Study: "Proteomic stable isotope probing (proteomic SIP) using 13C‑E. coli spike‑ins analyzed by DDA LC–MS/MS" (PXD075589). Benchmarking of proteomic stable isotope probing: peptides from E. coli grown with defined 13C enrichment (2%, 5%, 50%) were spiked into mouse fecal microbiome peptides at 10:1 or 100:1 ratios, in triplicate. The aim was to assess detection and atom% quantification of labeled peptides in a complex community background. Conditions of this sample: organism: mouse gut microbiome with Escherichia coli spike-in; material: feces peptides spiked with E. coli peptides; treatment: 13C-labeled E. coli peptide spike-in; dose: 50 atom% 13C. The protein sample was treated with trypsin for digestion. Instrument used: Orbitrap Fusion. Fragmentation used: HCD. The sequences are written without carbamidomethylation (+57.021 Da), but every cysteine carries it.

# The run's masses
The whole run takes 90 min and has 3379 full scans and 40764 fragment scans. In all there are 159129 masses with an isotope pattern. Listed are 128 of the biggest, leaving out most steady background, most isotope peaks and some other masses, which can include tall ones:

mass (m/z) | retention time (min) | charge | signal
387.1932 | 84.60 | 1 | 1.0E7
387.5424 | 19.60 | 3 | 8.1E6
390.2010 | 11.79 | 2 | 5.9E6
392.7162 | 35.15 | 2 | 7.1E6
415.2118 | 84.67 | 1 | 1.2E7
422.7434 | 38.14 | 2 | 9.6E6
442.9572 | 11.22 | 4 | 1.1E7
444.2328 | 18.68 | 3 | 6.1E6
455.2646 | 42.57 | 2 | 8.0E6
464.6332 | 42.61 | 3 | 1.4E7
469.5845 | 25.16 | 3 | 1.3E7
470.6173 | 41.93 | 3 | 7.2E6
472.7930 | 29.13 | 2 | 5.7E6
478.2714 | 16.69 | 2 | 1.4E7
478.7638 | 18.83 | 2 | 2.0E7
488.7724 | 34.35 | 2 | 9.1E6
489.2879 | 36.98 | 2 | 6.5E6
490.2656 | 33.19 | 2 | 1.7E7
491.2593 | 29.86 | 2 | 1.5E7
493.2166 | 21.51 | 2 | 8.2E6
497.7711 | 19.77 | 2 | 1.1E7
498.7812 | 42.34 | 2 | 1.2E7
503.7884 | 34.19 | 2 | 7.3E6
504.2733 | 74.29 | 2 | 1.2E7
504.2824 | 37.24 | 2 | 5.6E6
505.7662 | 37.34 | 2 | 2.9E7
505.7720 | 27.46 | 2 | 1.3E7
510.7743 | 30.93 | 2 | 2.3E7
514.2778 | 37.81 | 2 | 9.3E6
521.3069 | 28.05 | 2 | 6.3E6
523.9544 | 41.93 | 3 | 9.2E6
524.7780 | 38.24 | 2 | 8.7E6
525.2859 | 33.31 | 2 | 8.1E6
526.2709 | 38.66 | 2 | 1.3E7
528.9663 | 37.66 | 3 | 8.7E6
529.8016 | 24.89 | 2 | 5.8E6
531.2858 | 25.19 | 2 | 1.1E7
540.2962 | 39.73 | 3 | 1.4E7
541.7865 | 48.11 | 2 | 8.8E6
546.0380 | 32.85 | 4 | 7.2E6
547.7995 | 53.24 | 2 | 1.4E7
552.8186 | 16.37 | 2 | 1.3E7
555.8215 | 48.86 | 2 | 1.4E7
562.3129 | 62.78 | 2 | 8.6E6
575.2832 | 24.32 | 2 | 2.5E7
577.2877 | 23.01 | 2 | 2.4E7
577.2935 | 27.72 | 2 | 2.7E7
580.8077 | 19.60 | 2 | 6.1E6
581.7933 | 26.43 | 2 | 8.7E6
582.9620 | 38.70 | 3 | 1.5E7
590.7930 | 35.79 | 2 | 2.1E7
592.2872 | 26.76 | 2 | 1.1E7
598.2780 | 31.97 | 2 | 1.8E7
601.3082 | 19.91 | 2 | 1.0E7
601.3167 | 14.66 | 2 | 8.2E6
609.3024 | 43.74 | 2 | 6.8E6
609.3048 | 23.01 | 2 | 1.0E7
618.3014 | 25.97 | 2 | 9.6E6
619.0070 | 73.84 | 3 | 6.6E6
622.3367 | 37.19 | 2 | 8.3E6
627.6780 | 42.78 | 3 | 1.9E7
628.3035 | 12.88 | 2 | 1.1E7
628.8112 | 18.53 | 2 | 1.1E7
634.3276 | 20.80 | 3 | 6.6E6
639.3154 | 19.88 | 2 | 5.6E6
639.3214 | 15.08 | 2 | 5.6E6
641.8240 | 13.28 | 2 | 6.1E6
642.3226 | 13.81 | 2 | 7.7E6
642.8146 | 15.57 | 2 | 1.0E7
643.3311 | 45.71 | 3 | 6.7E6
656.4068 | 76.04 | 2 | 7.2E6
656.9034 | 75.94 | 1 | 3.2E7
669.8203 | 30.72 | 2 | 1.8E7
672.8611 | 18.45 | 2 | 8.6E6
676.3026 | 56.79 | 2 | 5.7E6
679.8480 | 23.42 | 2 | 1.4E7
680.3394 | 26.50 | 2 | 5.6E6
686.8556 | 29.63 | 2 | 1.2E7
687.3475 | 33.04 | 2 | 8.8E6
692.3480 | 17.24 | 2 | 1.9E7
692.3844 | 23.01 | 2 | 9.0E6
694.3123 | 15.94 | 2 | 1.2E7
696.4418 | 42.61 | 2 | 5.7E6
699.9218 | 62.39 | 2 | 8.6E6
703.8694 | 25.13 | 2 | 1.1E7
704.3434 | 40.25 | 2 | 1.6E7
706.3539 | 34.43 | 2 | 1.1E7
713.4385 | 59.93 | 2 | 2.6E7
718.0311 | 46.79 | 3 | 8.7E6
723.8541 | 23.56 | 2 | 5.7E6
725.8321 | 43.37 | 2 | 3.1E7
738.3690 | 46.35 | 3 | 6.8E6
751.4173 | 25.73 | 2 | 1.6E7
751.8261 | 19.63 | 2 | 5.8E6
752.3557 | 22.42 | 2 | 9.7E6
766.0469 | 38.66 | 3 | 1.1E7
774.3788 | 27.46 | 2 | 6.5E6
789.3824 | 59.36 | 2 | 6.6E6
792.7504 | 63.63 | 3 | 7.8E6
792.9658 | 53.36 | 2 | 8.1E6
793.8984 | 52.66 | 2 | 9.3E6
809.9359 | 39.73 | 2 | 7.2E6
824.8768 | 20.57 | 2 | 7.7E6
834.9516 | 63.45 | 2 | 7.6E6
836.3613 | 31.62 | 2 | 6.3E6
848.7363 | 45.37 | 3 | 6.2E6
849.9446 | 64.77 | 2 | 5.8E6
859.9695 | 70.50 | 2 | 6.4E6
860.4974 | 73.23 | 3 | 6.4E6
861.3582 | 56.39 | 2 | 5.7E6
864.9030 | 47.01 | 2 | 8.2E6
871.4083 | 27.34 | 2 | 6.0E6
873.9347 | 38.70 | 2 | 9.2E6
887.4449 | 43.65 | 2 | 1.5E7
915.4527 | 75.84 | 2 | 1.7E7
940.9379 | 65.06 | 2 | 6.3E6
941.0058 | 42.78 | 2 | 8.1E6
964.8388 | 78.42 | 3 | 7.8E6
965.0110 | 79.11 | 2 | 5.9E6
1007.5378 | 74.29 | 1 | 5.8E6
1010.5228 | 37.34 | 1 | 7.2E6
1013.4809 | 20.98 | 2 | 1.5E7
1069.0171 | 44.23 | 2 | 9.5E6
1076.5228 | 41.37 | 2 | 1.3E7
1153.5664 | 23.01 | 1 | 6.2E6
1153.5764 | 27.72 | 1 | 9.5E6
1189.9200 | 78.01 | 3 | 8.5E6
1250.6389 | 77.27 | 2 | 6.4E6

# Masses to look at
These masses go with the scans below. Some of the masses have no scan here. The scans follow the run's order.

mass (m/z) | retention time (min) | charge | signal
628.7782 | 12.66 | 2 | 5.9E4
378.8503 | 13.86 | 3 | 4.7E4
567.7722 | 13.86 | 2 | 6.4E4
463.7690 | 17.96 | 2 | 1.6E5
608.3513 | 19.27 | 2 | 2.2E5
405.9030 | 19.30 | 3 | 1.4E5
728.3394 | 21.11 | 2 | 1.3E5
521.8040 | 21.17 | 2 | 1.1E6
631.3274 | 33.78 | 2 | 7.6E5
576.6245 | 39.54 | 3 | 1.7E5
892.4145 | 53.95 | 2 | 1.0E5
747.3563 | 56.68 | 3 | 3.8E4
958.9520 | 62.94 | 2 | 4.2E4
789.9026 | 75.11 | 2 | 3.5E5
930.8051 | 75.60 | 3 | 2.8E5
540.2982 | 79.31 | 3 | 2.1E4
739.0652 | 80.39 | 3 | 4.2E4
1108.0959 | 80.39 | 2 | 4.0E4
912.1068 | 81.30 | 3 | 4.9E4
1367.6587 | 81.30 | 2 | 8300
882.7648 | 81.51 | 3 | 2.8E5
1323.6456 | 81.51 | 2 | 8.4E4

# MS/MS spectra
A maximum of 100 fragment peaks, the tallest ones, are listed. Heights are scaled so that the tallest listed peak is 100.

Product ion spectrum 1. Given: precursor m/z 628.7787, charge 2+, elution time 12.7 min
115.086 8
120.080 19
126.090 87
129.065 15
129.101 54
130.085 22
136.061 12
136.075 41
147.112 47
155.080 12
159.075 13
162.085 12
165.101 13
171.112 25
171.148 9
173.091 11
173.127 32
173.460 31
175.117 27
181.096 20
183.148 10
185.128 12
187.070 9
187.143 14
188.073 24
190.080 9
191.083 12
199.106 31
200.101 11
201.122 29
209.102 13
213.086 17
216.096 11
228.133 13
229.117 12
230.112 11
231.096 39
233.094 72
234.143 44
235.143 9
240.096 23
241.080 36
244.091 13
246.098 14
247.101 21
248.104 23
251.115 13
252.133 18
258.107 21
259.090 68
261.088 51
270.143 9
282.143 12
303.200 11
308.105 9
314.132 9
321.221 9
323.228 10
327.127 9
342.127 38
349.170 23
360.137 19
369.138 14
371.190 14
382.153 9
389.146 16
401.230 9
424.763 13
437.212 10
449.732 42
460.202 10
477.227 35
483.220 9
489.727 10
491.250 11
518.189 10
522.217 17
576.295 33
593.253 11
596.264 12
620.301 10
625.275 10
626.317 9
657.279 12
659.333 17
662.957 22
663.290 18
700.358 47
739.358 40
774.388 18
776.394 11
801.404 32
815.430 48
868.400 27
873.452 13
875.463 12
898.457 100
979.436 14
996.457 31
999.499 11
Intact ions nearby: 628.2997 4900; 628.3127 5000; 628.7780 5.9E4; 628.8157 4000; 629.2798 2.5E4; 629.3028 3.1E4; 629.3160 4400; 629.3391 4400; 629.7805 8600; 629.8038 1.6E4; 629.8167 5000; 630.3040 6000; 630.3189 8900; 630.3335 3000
Peaks accounted for: 147.112 [y1], 234.143 [y2], 349.170 [y3], 477.227 [y4], 576.295 [y5], 739.358 [y6], 868.400 [y7], 996.457 [y8], 261.088 [b2], 389.146 [b3], 518.189 [b4], 129.101 [y1-H2O], 130.085 [y1-NH3], 460.202 [y4-NH3], 979.436 [y8-NH3], 489.727 [y8-H2O++], 233.094 [a2], 136.075 [imm Y]
Proposed sequence: MEQEYVQDSK
Conf.: 0.99
Runners-up: n/a

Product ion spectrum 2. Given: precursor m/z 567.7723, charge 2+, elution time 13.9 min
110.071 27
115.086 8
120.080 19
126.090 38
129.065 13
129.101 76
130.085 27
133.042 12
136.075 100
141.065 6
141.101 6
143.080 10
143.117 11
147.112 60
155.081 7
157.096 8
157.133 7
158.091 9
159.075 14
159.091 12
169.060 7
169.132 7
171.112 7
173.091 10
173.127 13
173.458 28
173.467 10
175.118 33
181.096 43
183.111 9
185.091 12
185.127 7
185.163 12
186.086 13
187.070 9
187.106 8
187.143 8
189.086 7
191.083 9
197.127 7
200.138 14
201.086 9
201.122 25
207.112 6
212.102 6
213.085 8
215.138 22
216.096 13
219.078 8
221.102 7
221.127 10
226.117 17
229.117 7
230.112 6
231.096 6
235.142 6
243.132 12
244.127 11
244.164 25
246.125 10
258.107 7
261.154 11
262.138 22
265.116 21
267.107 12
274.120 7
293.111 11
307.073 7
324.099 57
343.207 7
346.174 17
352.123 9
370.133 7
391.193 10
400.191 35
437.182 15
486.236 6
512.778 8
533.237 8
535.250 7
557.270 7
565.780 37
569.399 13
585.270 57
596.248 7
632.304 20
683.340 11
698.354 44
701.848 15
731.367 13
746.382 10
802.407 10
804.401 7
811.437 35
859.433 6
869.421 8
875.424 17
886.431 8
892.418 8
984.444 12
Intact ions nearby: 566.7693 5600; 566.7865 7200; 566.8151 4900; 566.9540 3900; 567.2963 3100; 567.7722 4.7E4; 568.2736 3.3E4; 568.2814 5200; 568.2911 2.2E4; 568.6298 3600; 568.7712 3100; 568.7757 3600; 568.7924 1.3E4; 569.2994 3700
Peaks accounted for: 175.118 [y1], 391.193 [y3], 585.270 [y5], 698.354 [y6], 811.437 [y7], 486.236 [y8++], 324.099 [b2], 437.182 [b3], 158.091 [y1-NH3], 110.071 [imm H], 133.042 [imm C(cam)], 136.075 [imm Y]
Proposed sequence: YCIIGHSER
Conf.: 0.99
Runners-up: n/a

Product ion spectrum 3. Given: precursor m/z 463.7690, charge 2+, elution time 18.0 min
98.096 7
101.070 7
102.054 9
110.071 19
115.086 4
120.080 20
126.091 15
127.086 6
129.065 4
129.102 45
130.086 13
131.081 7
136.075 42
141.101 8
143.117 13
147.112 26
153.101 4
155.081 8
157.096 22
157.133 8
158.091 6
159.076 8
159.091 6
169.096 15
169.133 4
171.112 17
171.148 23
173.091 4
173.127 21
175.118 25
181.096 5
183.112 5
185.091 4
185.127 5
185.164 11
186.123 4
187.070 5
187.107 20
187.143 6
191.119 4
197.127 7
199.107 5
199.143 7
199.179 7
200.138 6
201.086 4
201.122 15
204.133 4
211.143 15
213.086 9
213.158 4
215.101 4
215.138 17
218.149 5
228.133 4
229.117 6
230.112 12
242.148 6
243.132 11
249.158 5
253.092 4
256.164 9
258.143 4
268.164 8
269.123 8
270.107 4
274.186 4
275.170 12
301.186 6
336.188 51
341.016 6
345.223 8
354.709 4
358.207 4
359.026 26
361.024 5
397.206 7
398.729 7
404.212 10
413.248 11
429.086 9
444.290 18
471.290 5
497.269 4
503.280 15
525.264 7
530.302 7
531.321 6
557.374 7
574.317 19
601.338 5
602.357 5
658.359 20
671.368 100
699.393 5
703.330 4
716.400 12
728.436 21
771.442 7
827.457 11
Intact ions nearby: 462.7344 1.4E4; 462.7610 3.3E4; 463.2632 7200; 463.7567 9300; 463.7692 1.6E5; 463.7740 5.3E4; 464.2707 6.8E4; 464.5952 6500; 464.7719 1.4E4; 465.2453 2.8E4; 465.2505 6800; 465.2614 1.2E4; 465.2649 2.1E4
Peaks accounted for: 147.112 [y1], 218.149 [y2], 275.170 [y3], 699.393 [y7], 827.457 [y9], 157.096 [b2], 228.133 [b3], 130.086 [y1-NH3], 201.122 [y2-NH3], 258.143 [y3-NH3], 129.102 [a2], 200.138 [a3]
Proposed sequence: VGAPIVDGAK
Conf.: 0.90
Runners-up: n/a

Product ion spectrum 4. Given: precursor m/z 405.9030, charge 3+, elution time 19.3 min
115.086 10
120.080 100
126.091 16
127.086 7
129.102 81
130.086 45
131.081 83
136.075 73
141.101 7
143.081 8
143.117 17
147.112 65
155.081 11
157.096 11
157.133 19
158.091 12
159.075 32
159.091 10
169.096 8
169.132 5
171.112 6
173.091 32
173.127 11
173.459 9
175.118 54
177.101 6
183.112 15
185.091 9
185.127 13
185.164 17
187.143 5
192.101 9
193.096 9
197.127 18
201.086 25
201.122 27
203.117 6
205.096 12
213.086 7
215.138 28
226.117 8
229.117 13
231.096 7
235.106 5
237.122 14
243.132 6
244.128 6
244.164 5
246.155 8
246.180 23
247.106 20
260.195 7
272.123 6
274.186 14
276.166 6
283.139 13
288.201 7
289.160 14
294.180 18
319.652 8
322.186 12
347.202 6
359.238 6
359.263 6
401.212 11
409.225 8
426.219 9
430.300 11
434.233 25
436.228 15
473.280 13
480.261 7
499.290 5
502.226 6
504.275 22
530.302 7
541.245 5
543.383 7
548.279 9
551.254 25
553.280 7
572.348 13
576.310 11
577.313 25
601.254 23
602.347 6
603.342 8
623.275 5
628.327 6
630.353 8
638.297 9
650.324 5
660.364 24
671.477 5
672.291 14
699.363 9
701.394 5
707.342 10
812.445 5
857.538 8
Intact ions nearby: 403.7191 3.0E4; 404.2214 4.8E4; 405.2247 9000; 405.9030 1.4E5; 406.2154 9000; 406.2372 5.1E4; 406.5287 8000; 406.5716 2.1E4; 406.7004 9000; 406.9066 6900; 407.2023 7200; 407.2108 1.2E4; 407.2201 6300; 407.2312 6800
Peaks accounted for: 147.112 [y1], 246.180 [y2], 359.263 [y3], 430.300 [y4], 543.383 [y5], 671.477 [y6], 857.538 [y8], 159.075 [b2], 129.102 [y1-H2O], 130.086 [y1-NH3], 131.081 [a2]
Proposed sequence: SAAEADKLAIVK
Conf.: 0.99
Runners-up: n/a

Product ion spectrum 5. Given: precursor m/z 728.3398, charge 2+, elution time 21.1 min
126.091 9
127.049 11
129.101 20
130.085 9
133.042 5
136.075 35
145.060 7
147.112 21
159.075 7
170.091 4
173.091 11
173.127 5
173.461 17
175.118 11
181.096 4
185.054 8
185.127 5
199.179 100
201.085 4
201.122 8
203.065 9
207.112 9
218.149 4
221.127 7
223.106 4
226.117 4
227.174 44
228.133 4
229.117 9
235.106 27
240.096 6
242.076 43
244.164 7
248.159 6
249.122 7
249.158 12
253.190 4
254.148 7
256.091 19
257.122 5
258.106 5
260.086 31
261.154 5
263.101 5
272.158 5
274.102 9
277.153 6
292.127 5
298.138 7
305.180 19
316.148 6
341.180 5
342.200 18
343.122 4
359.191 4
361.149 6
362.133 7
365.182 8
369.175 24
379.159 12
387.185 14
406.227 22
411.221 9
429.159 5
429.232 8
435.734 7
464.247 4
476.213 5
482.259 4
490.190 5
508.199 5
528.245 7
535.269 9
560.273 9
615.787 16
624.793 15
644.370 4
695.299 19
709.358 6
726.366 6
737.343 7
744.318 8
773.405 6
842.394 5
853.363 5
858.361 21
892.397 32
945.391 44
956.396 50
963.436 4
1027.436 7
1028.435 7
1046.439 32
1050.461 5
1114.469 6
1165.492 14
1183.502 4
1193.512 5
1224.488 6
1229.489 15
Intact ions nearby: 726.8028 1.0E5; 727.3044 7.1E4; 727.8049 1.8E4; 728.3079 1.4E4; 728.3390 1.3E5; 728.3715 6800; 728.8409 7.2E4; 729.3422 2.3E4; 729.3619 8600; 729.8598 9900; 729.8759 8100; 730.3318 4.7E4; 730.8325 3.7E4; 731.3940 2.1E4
Peaks accounted for: -
Proposed sequence: no confident match

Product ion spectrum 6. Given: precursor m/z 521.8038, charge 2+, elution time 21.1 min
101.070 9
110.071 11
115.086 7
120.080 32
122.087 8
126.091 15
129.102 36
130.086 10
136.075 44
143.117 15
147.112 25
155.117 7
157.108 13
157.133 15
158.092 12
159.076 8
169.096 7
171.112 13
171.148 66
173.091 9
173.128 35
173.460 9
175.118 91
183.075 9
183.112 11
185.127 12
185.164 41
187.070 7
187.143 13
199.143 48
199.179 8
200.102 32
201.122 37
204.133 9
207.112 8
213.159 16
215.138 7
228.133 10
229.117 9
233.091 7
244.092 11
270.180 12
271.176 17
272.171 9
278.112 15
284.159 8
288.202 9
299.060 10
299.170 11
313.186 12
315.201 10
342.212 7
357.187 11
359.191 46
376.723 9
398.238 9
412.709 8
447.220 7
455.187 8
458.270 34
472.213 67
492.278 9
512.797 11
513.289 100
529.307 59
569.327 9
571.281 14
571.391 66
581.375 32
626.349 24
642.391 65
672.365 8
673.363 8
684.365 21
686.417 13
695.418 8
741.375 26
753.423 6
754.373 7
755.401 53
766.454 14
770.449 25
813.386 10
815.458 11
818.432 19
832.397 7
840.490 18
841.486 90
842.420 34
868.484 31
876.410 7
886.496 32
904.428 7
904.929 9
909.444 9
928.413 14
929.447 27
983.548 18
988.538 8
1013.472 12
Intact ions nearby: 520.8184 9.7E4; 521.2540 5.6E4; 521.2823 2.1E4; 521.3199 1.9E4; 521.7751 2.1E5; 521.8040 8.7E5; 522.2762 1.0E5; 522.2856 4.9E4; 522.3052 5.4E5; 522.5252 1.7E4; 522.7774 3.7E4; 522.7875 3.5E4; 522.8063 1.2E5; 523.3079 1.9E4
Peaks accounted for: 175.118 [y1], 288.202 [y2], 571.391 [y5], 686.417 [y6], 815.458 [y7], 886.496 [y8], 357.187 [b3], 472.213 [b4], 571.281 [b5], 684.365 [b6], 755.401 [b7], 868.484 [b8], 157.108 [y1-H2O], 158.092 [y1-NH3], 271.176 [y2-NH3], 342.212 [y3-NH3], 455.187 [b4-NH3], 840.490 [a8], 512.797 [parent-H2O++], 513.289 [parent-NH3++]
Proposed sequence: RAEDVLAIR
Conf.: 0.99
Runners-up: n/a

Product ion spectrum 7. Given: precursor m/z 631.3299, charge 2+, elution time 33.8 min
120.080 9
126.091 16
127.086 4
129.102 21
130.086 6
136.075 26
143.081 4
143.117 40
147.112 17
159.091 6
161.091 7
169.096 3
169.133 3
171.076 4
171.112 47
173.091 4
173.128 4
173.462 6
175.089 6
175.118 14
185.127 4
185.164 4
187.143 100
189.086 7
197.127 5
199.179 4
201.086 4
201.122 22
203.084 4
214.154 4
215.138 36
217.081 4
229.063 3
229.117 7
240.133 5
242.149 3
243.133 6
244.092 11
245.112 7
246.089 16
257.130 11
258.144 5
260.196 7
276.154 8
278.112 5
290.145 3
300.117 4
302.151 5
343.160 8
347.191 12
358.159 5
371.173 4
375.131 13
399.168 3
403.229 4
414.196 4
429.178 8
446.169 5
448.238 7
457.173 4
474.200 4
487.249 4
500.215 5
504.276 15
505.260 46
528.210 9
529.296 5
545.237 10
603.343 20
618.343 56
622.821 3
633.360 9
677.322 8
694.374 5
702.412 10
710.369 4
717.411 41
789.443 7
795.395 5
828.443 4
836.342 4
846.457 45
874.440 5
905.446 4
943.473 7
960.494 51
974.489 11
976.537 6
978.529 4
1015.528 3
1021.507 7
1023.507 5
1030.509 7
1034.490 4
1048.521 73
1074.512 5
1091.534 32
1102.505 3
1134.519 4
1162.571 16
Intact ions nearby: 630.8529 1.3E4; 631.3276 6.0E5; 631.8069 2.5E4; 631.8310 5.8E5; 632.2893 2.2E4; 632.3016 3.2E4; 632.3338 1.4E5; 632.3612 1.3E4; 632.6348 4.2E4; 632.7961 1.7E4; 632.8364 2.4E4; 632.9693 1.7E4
Peaks accounted for: 147.112 [y1], 276.154 [y2], 347.191 [y3], 448.238 [y4], 505.260 [y5], 618.343 [y6], 717.411 [y7], 846.457 [y8], 960.494 [y9], 1091.534 [y10], 1162.571 [y11], 171.112 [b2], 302.151 [b3], 545.237 [b5], 129.102 [y1-H2O], 130.086 [y1-NH3], 258.144 [y2-H2O], 487.249 [y5-H2O], 828.443 [y8-H2O], 943.473 [y9-NH3], 1074.512 [y10-NH3], 399.168 [b4-NH3], 528.210 [b5-NH3], 143.117 [a2], 173.091 [internal TA], 175.089 [internal AM-CO], 201.086 [internal AE], 201.122 [internal EV-CO], 203.084 [internal AM], 229.117 [internal EV], 244.092 [internal NE], 246.089 [internal MN], 343.160 [internal NEV], 375.131 [internal MNE], 446.169 [internal AMNE], 474.200 [internal MNEV]
Proposed sequence: VAMNEVLGTAEK
Conf.: 0.99
Runners-up: n/a

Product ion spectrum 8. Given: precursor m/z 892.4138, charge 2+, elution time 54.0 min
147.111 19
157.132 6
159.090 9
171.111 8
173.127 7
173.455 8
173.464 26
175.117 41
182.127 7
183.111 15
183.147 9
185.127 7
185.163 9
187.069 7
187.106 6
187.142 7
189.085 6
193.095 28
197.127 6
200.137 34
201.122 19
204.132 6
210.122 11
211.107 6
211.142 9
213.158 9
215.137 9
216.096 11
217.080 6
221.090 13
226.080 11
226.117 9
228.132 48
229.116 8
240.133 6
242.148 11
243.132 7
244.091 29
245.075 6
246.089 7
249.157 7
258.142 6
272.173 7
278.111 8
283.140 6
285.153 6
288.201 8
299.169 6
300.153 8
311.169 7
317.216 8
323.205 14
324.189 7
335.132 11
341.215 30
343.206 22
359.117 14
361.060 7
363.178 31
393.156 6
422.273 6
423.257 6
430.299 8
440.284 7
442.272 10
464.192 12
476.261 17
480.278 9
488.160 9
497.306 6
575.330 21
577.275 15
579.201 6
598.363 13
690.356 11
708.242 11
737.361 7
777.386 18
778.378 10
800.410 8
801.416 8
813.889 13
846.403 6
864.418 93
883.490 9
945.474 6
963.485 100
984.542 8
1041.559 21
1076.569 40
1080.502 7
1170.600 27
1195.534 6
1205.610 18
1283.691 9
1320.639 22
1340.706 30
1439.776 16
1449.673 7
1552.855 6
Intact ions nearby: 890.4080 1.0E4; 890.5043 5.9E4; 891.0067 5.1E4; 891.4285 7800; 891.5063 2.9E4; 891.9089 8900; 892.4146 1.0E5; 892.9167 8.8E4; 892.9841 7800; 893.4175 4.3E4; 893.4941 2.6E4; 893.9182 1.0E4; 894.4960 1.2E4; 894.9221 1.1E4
Peaks accounted for: 175.117 [y1], 363.178 [y3], 575.330 [y5], 690.356 [y6], 777.386 [y7], 864.418 [y8], 963.485 [y9], 1076.569 [y10], 1205.610 [y11], 1320.639 [y12], 1449.673 [y13], 221.090 [b2], 335.132 [b3], 579.201 [b5], 708.242 [b6], 846.403 [y8-H2O], 945.474 [y9-H2O], 193.095 [a2], 359.117 [internal NED], 488.160 [internal NEDE]
Proposed sequence: GYNEDEIVSSDIVGMR
Conf.: 0.98
Runners-up: n/a

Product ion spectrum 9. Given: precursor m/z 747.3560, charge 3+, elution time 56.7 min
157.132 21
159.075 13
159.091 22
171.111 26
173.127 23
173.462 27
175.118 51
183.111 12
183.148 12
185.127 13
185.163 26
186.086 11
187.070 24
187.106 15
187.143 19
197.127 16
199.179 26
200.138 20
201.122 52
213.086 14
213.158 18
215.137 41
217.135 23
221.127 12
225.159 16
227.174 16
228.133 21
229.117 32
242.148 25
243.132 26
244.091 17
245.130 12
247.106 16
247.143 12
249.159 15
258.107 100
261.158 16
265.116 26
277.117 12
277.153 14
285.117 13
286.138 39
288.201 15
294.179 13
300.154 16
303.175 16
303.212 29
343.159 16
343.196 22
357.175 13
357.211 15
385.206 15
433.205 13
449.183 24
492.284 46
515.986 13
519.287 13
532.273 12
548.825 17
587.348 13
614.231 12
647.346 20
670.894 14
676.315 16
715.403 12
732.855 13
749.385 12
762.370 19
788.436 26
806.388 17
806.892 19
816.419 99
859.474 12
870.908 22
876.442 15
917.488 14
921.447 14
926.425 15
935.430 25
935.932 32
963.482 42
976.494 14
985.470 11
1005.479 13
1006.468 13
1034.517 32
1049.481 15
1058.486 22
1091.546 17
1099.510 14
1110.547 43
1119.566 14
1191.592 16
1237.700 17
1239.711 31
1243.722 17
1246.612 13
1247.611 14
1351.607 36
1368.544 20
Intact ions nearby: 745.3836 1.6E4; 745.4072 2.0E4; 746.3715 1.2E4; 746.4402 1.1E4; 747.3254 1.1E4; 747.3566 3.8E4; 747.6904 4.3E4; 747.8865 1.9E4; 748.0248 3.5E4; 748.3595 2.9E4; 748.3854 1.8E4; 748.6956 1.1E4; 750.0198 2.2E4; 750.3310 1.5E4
Peaks accounted for: 175.118 [y1], 303.212 [y2], 519.287 [y4], 647.346 [y5], 762.370 [y6], 976.494 [y8], 1191.592 [y10], 1351.607 [y11], 676.315 [y11++], 732.855 [y12++], 806.388 [y13++], 870.908 [y14++], 935.430 [y15++], 1049.481 [y17++], 258.107 [b3], 926.425 [y15-H2O++], 806.892 [y13++ isotope], 935.932 [y15++ isotope]
Proposed sequence: AADLEEFICTNTIDQTDKR
Conf.: 0.99
Runners-up: n/a

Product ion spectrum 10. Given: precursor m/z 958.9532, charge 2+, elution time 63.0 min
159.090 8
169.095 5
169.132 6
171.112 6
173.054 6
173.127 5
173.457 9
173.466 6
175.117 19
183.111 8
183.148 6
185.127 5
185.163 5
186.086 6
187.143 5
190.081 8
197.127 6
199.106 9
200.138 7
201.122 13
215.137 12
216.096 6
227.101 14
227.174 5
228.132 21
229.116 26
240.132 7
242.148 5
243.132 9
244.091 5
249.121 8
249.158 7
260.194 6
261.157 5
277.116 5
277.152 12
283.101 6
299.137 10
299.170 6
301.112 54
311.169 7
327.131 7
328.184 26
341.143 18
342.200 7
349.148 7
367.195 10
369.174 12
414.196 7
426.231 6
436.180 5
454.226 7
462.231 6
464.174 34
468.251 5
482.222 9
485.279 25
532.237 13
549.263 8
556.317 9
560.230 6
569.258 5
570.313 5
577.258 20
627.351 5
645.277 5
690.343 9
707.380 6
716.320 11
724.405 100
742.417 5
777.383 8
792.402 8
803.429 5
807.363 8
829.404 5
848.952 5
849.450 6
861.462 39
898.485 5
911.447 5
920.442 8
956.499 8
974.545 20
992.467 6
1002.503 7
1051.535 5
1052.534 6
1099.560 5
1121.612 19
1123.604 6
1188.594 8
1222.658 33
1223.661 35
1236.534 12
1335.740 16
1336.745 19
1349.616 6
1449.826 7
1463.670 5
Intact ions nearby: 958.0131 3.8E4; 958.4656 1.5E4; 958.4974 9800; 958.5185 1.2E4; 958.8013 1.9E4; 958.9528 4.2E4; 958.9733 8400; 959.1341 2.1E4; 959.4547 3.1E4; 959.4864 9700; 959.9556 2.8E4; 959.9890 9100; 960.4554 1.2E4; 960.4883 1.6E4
Peaks accounted for: 367.195 [y3], 482.222 [y4], 716.320 [y6], 829.404 [y7], 992.467 [y8], 1236.534 [y10], 1349.616 [y11], 1463.670 [y12], 228.132 [b2], 454.226 [b4], 200.138 [a2], 426.231 [a4]
Proposed sequence: INPENIDEYIAYDGYK
Conf.: 0.90
Runners-up: n/a

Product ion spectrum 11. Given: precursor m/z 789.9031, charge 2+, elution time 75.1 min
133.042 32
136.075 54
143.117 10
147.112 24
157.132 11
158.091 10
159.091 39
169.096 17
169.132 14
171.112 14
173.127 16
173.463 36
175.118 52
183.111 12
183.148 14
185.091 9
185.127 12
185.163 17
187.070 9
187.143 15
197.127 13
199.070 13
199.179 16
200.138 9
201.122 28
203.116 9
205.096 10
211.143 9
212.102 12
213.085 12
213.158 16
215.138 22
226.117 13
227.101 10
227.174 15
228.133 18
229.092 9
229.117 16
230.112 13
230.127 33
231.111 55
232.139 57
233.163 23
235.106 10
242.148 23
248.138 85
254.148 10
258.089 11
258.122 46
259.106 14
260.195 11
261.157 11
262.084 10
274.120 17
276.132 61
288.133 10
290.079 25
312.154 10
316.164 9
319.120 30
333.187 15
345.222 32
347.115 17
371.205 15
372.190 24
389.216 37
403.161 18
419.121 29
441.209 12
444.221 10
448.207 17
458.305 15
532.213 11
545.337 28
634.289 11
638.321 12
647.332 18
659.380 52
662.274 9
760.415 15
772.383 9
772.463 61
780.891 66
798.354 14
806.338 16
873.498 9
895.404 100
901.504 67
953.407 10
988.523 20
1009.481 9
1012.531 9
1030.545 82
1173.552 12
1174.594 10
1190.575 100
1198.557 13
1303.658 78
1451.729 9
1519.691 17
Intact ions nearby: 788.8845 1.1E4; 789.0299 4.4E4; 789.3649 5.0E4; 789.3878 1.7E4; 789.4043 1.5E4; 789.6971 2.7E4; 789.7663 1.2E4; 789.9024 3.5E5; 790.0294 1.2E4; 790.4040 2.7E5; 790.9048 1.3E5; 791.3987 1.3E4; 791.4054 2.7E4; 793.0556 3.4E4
Peaks accounted for: 175.118 [y1], 232.139 [y2], 345.222 [y3], 458.305 [y4], 545.337 [y5], 659.380 [y6], 772.463 [y7], 901.504 [y8], 1030.545 [y9], 1190.575 [y10], 1303.658 [y11], 276.132 [b2], 389.216 [b3], 158.091 [y1-NH3], 1012.531 [y9-H2O], 1173.552 [y10-NH3], 258.122 [b2-H2O], 259.106 [b2-NH3], 371.205 [b3-H2O], 372.190 [b3-NH3], 532.213 [b4-NH3], 248.138 [a2], 780.891 [parent-H2O++], 143.117 [internal LG-CO], 171.112 [internal LG], 173.127 [internal SL-CO], 183.111 [internal SL-H2O], 199.179 [internal LL-CO], 200.138 [internal LN-CO], 201.122 [internal SL], 227.174 [internal LL], 228.133 [internal LN], 233.163 [internal FL-CO], 261.157 [internal FL], 262.084 [internal CE-CO], 274.120 [internal LC], 290.079 [internal CE], 403.161 [internal LCE], 419.121 [internal CEE], 133.042 [imm C(cam)]
Proposed sequence: QFLCEELNSLLGR
Conf.: 0.99
Runners-up: n/a

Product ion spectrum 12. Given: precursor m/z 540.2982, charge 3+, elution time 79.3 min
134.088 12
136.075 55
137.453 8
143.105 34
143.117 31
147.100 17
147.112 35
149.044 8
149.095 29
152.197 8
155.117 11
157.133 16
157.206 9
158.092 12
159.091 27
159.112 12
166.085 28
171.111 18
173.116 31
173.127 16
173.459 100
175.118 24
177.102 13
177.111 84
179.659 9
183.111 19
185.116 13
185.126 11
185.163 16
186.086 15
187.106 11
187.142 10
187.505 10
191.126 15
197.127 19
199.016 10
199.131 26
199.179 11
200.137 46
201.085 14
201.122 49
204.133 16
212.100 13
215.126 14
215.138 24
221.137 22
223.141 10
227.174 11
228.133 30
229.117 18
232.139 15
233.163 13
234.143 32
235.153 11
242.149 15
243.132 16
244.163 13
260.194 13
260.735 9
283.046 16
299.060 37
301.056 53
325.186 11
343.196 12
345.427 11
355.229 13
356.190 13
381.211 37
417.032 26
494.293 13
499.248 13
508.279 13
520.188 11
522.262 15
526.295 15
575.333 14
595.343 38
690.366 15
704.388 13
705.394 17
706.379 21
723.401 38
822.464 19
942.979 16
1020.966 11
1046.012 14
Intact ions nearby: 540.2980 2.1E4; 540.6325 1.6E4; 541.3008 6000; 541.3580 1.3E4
Peaks accounted for: 147.112 [y1], 234.143 [y2], 381.211 [y3], 494.293 [y4], 595.343 [y5], 723.401 [y6], 822.464 [y7], 228.133 [b2], 356.190 [b3], 526.295 [b5], 705.394 [y6-H2O], 706.379 [y6-NH3], 508.279 [b5-H2O], 200.137 [a2], 242.149 [internal GIA], 325.186 [internal QTL-H2O], 343.196 [internal QTL]
Proposed sequence: NLQGIAEAVQTLFSK
Conf.: 0.99
Runners-up: n/a

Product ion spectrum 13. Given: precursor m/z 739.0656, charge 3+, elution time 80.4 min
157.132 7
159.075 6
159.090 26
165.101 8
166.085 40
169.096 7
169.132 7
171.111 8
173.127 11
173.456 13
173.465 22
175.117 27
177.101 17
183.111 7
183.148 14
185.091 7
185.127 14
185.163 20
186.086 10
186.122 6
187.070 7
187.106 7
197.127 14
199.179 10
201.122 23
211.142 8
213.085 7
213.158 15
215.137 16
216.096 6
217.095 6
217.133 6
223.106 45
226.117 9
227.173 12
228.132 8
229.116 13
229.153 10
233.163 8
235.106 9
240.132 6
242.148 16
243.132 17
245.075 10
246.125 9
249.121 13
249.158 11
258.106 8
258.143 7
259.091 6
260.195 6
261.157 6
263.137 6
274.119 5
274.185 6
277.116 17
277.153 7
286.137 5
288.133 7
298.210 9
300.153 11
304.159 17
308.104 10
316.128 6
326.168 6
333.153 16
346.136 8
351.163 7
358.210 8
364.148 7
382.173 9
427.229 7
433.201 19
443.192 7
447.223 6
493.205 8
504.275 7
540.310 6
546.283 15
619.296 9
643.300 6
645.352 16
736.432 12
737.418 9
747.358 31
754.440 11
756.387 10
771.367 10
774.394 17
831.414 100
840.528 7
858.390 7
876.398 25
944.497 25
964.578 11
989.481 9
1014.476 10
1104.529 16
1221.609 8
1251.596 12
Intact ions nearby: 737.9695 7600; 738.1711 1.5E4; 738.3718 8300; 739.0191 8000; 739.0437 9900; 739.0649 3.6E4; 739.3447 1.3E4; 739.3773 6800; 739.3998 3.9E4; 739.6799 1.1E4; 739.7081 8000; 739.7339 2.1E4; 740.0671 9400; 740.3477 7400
Peaks accounted for: 175.117 [y1], 304.159 [y2], 433.201 [y3], 546.283 [y4], 645.352 [y5], 774.394 [y6], 831.414 [y7], 944.497 [y8], 1104.529 [y9], 1251.596 [y10], 185.127 [b2], 298.210 [b3], 540.310 [b6], 754.440 [b8], 964.578 [b10], 756.387 [y6-H2O], 736.432 [b8-H2O], 737.418 [b8-NH3], 157.132 [a2], 286.137 [internal GEV], 300.153 [internal IGE], 358.210 [internal PIF]
Proposed sequence: LALANGLTPIFCIGEVLEER
Conf.: 0.99
Runners-up: n/a

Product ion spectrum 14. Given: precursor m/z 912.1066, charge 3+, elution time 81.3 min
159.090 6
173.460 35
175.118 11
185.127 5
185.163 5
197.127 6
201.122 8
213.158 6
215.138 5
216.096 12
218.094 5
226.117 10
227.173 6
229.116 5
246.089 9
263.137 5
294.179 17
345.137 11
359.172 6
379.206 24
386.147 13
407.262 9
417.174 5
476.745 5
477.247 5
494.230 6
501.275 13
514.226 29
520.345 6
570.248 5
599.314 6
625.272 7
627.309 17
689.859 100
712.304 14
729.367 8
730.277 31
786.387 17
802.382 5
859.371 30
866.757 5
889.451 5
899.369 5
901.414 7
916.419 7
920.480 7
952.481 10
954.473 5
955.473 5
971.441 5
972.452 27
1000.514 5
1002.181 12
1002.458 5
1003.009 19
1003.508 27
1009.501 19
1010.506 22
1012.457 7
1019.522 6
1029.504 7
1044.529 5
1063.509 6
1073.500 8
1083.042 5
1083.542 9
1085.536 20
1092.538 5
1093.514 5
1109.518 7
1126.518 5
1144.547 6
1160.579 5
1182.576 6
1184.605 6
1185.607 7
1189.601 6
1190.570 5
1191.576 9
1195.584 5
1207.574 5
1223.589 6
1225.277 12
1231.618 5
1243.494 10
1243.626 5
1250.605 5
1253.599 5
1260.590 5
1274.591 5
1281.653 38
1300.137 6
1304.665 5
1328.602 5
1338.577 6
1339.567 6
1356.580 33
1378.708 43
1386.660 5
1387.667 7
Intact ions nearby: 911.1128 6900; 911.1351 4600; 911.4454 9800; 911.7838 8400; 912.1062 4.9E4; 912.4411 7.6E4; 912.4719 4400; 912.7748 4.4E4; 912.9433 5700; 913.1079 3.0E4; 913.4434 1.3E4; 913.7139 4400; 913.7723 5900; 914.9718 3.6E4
Peaks accounted for: 175.118 [y1], 379.206 [y3], 494.230 [y4], 625.272 [y5], 712.304 [y6], 859.371 [y7], 972.452 [y8], 1085.536 [y9], 1184.605 [y10], 1281.653 [y11], 1378.708 [y12], 689.859 [y12++], 1003.009 [y18++], 1195.584 [y21++], 216.096 [b2], 345.137 [b3], 570.248 [b5], 730.277 [b6], 1243.494 [b11], 1356.580 [b12], 1338.577 [b12-H2O], 185.163 [internal VI-CO], 197.127 [internal PV], 201.122 [internal DL-CO], 213.158 [internal VI], 226.117 [internal PQ], 227.173 [internal IL], 229.116 [internal DL], 294.179 [internal PPV], 386.147 [internal PQC], 407.262 [internal LPPV], 417.174 [internal PGFD], 514.226 [internal PPGFD], 520.345 [internal PPVIL], 627.309 [internal PPGFDL], 1003.508 [y18++ isotope], 1185.607 [y10 isotope]
Proposed sequence: SQEPQCPPGFDLPPVILFSMDGFR
Conf.: 0.99
Runners-up: n/a

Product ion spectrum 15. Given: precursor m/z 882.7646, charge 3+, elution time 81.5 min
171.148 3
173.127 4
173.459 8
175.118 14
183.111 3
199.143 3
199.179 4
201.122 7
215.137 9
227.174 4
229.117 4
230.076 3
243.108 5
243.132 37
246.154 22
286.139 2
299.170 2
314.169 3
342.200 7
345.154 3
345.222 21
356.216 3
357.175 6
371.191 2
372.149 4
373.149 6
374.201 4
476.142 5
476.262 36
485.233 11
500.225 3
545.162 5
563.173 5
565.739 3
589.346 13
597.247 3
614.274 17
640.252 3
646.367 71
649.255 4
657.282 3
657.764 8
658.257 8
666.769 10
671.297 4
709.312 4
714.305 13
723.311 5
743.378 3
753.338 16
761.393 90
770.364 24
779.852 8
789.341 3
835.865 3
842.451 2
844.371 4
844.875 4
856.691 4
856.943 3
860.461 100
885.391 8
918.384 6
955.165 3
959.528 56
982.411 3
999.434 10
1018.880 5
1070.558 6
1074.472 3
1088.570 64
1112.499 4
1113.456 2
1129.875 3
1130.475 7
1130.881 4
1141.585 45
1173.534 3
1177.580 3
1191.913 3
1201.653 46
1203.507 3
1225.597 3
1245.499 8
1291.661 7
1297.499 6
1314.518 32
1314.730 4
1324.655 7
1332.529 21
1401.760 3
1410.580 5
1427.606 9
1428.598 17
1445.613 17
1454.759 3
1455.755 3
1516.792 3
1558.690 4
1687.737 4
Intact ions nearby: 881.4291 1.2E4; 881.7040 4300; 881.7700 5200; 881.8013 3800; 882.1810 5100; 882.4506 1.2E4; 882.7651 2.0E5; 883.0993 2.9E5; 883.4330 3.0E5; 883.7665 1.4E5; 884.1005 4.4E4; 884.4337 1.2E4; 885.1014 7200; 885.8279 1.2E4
Peaks accounted for: 175.118 [y1], 246.154 [y2], 345.222 [y3], 476.262 [y4], 589.346 [y5], 646.367 [y6], 761.393 [y7], 860.461 [y8], 959.528 [y9], 1088.570 [y10], 1201.653 [y11], 1314.730 [y12], 1401.760 [y13], 1516.792 [y14], 243.132 [b2], 357.175 [b3], 485.233 [b4], 614.274 [b5], 671.297 [b6], 770.364 [b7], 885.391 [b8], 999.434 [b9], 1130.475 [b10], 1245.499 [b11], 1332.529 [b12], 1445.613 [b13], 1558.690 [b14], 1687.737 [b15], 743.378 [y7-H2O], 842.451 [y8-H2O], 1070.558 [y10-H2O], 597.247 [b5-NH3], 753.338 [b7-NH3], 982.411 [b9-NH3], 1314.518 [b12-H2O], 1427.606 [b13-H2O], 1428.598 [b13-NH3], 215.137 [a2], 171.148 [internal VV-CO], 173.127 [internal SI-CO], 183.111 [internal SI-H2O], 199.143 [internal VV], 199.179 [internal IL-CO], 201.122 [internal SI], 227.174 [internal IL], 229.117 [internal EV], 230.076 [internal DN], 243.108 [internal NQ], 286.139 [internal EGV], 314.169 [internal VVD], 342.200 [internal LEV], 356.216 [internal ILE], 371.191 [internal VVDG], 372.149 [internal ENQ], 476.142 [internal DNMD]
Proposed sequence: IENQEGVDNMDSILEVVDGIMVAR
Conf.: 0.99
Runners-up: n/a

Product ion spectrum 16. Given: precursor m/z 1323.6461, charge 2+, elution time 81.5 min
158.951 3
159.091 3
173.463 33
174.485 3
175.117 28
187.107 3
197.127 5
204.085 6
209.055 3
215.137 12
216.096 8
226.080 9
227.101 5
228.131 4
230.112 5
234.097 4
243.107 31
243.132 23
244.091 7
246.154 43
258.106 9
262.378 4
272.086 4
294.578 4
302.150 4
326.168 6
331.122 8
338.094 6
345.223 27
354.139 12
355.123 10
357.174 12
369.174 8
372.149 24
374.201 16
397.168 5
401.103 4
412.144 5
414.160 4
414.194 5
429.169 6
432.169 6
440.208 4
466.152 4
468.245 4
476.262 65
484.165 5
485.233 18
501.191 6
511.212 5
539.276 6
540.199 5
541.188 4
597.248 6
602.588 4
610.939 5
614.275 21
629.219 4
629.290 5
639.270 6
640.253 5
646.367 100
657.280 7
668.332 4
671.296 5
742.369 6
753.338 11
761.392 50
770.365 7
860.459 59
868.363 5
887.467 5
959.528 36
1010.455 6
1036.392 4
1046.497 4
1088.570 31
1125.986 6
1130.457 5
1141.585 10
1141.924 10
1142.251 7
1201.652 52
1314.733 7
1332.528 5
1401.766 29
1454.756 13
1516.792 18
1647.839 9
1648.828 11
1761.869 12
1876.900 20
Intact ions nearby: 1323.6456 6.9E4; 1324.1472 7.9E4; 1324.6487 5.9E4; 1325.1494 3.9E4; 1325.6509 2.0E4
The same neutral mass as scan 15, at another charge and at about the same time. The peaks in common include scan 15's y7, y8, y9, y10, y11, y12, y13 and y14.
Peaks accounted for: 175.117 [y1], 246.154 [y2], 345.223 [y3], 476.262 [y4], 646.367 [y6], 761.392 [y7], 860.459 [y8], 959.528 [y9], 1088.570 [y10], 1201.652 [y11], 1314.733 [y12], 1401.766 [y13], 1516.792 [y14], 1647.839 [y15], 1761.869 [y16], 1876.900 [y17], 243.132 [b2], 357.174 [b3], 485.233 [b4], 614.275 [b5], 671.296 [b6], 770.365 [b7], 1332.528 [b12], 597.248 [b5-NH3], 753.338 [b7-NH3], 868.363 [b8-NH3], 215.137 [a2], 742.369 [a7], 216.096 [internal EN-CO], 226.080 [internal EN-H2O], 230.112 [internal QE-CO], 243.107 [internal NQ], 244.091 [internal EN], 258.106 [internal QE], 302.150 [internal GIM], 354.139 [internal ENQ-H2O], 372.149 [internal ENQ], 414.194 [internal QEGV], 429.169 [internal NQEG], 501.191 [internal ENQE]
Proposed sequence: IENQEGVDNMDSILEVVDGIMVAR
Conf.: 0.99
Runners-up: n/a

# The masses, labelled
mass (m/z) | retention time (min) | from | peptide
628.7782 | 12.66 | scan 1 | MEQEYVQDSK
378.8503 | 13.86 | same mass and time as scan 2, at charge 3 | YCIIGHSER
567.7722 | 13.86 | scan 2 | YCIIGHSER
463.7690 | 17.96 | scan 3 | VGAPIVDGAK
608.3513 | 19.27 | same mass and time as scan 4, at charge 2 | SAAEADKLAIVK
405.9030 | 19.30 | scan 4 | SAAEADKLAIVK
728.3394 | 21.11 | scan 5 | unassigned
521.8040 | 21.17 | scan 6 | RAEDVLAIR
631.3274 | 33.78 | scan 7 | VAMNEVLGTAEK
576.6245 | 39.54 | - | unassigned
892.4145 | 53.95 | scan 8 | GYNEDEIVSSDIVGMR
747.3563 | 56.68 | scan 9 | AADLEEFICTNTIDQTDKR
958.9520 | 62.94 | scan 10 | INPENIDEYIAYDGYK
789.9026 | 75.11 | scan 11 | QFLCEELNSLLGR
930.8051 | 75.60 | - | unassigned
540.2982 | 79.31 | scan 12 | NLQGIAEAVQTLFSK
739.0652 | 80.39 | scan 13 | LALANGLTPIFCIGEVLEER
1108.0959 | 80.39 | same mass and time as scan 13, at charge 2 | LALANGLTPIFCIGEVLEER
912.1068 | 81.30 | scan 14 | SQEPQCPPGFDLPPVILFSMDGFR
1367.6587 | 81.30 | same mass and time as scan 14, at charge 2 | SQEPQCPPGFDLPPVILFSMDGFR
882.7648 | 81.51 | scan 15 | IENQEGVDNMDSILEVVDGIMVAR
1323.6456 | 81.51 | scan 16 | IENQEGVDNMDSILEVVDGIMVAR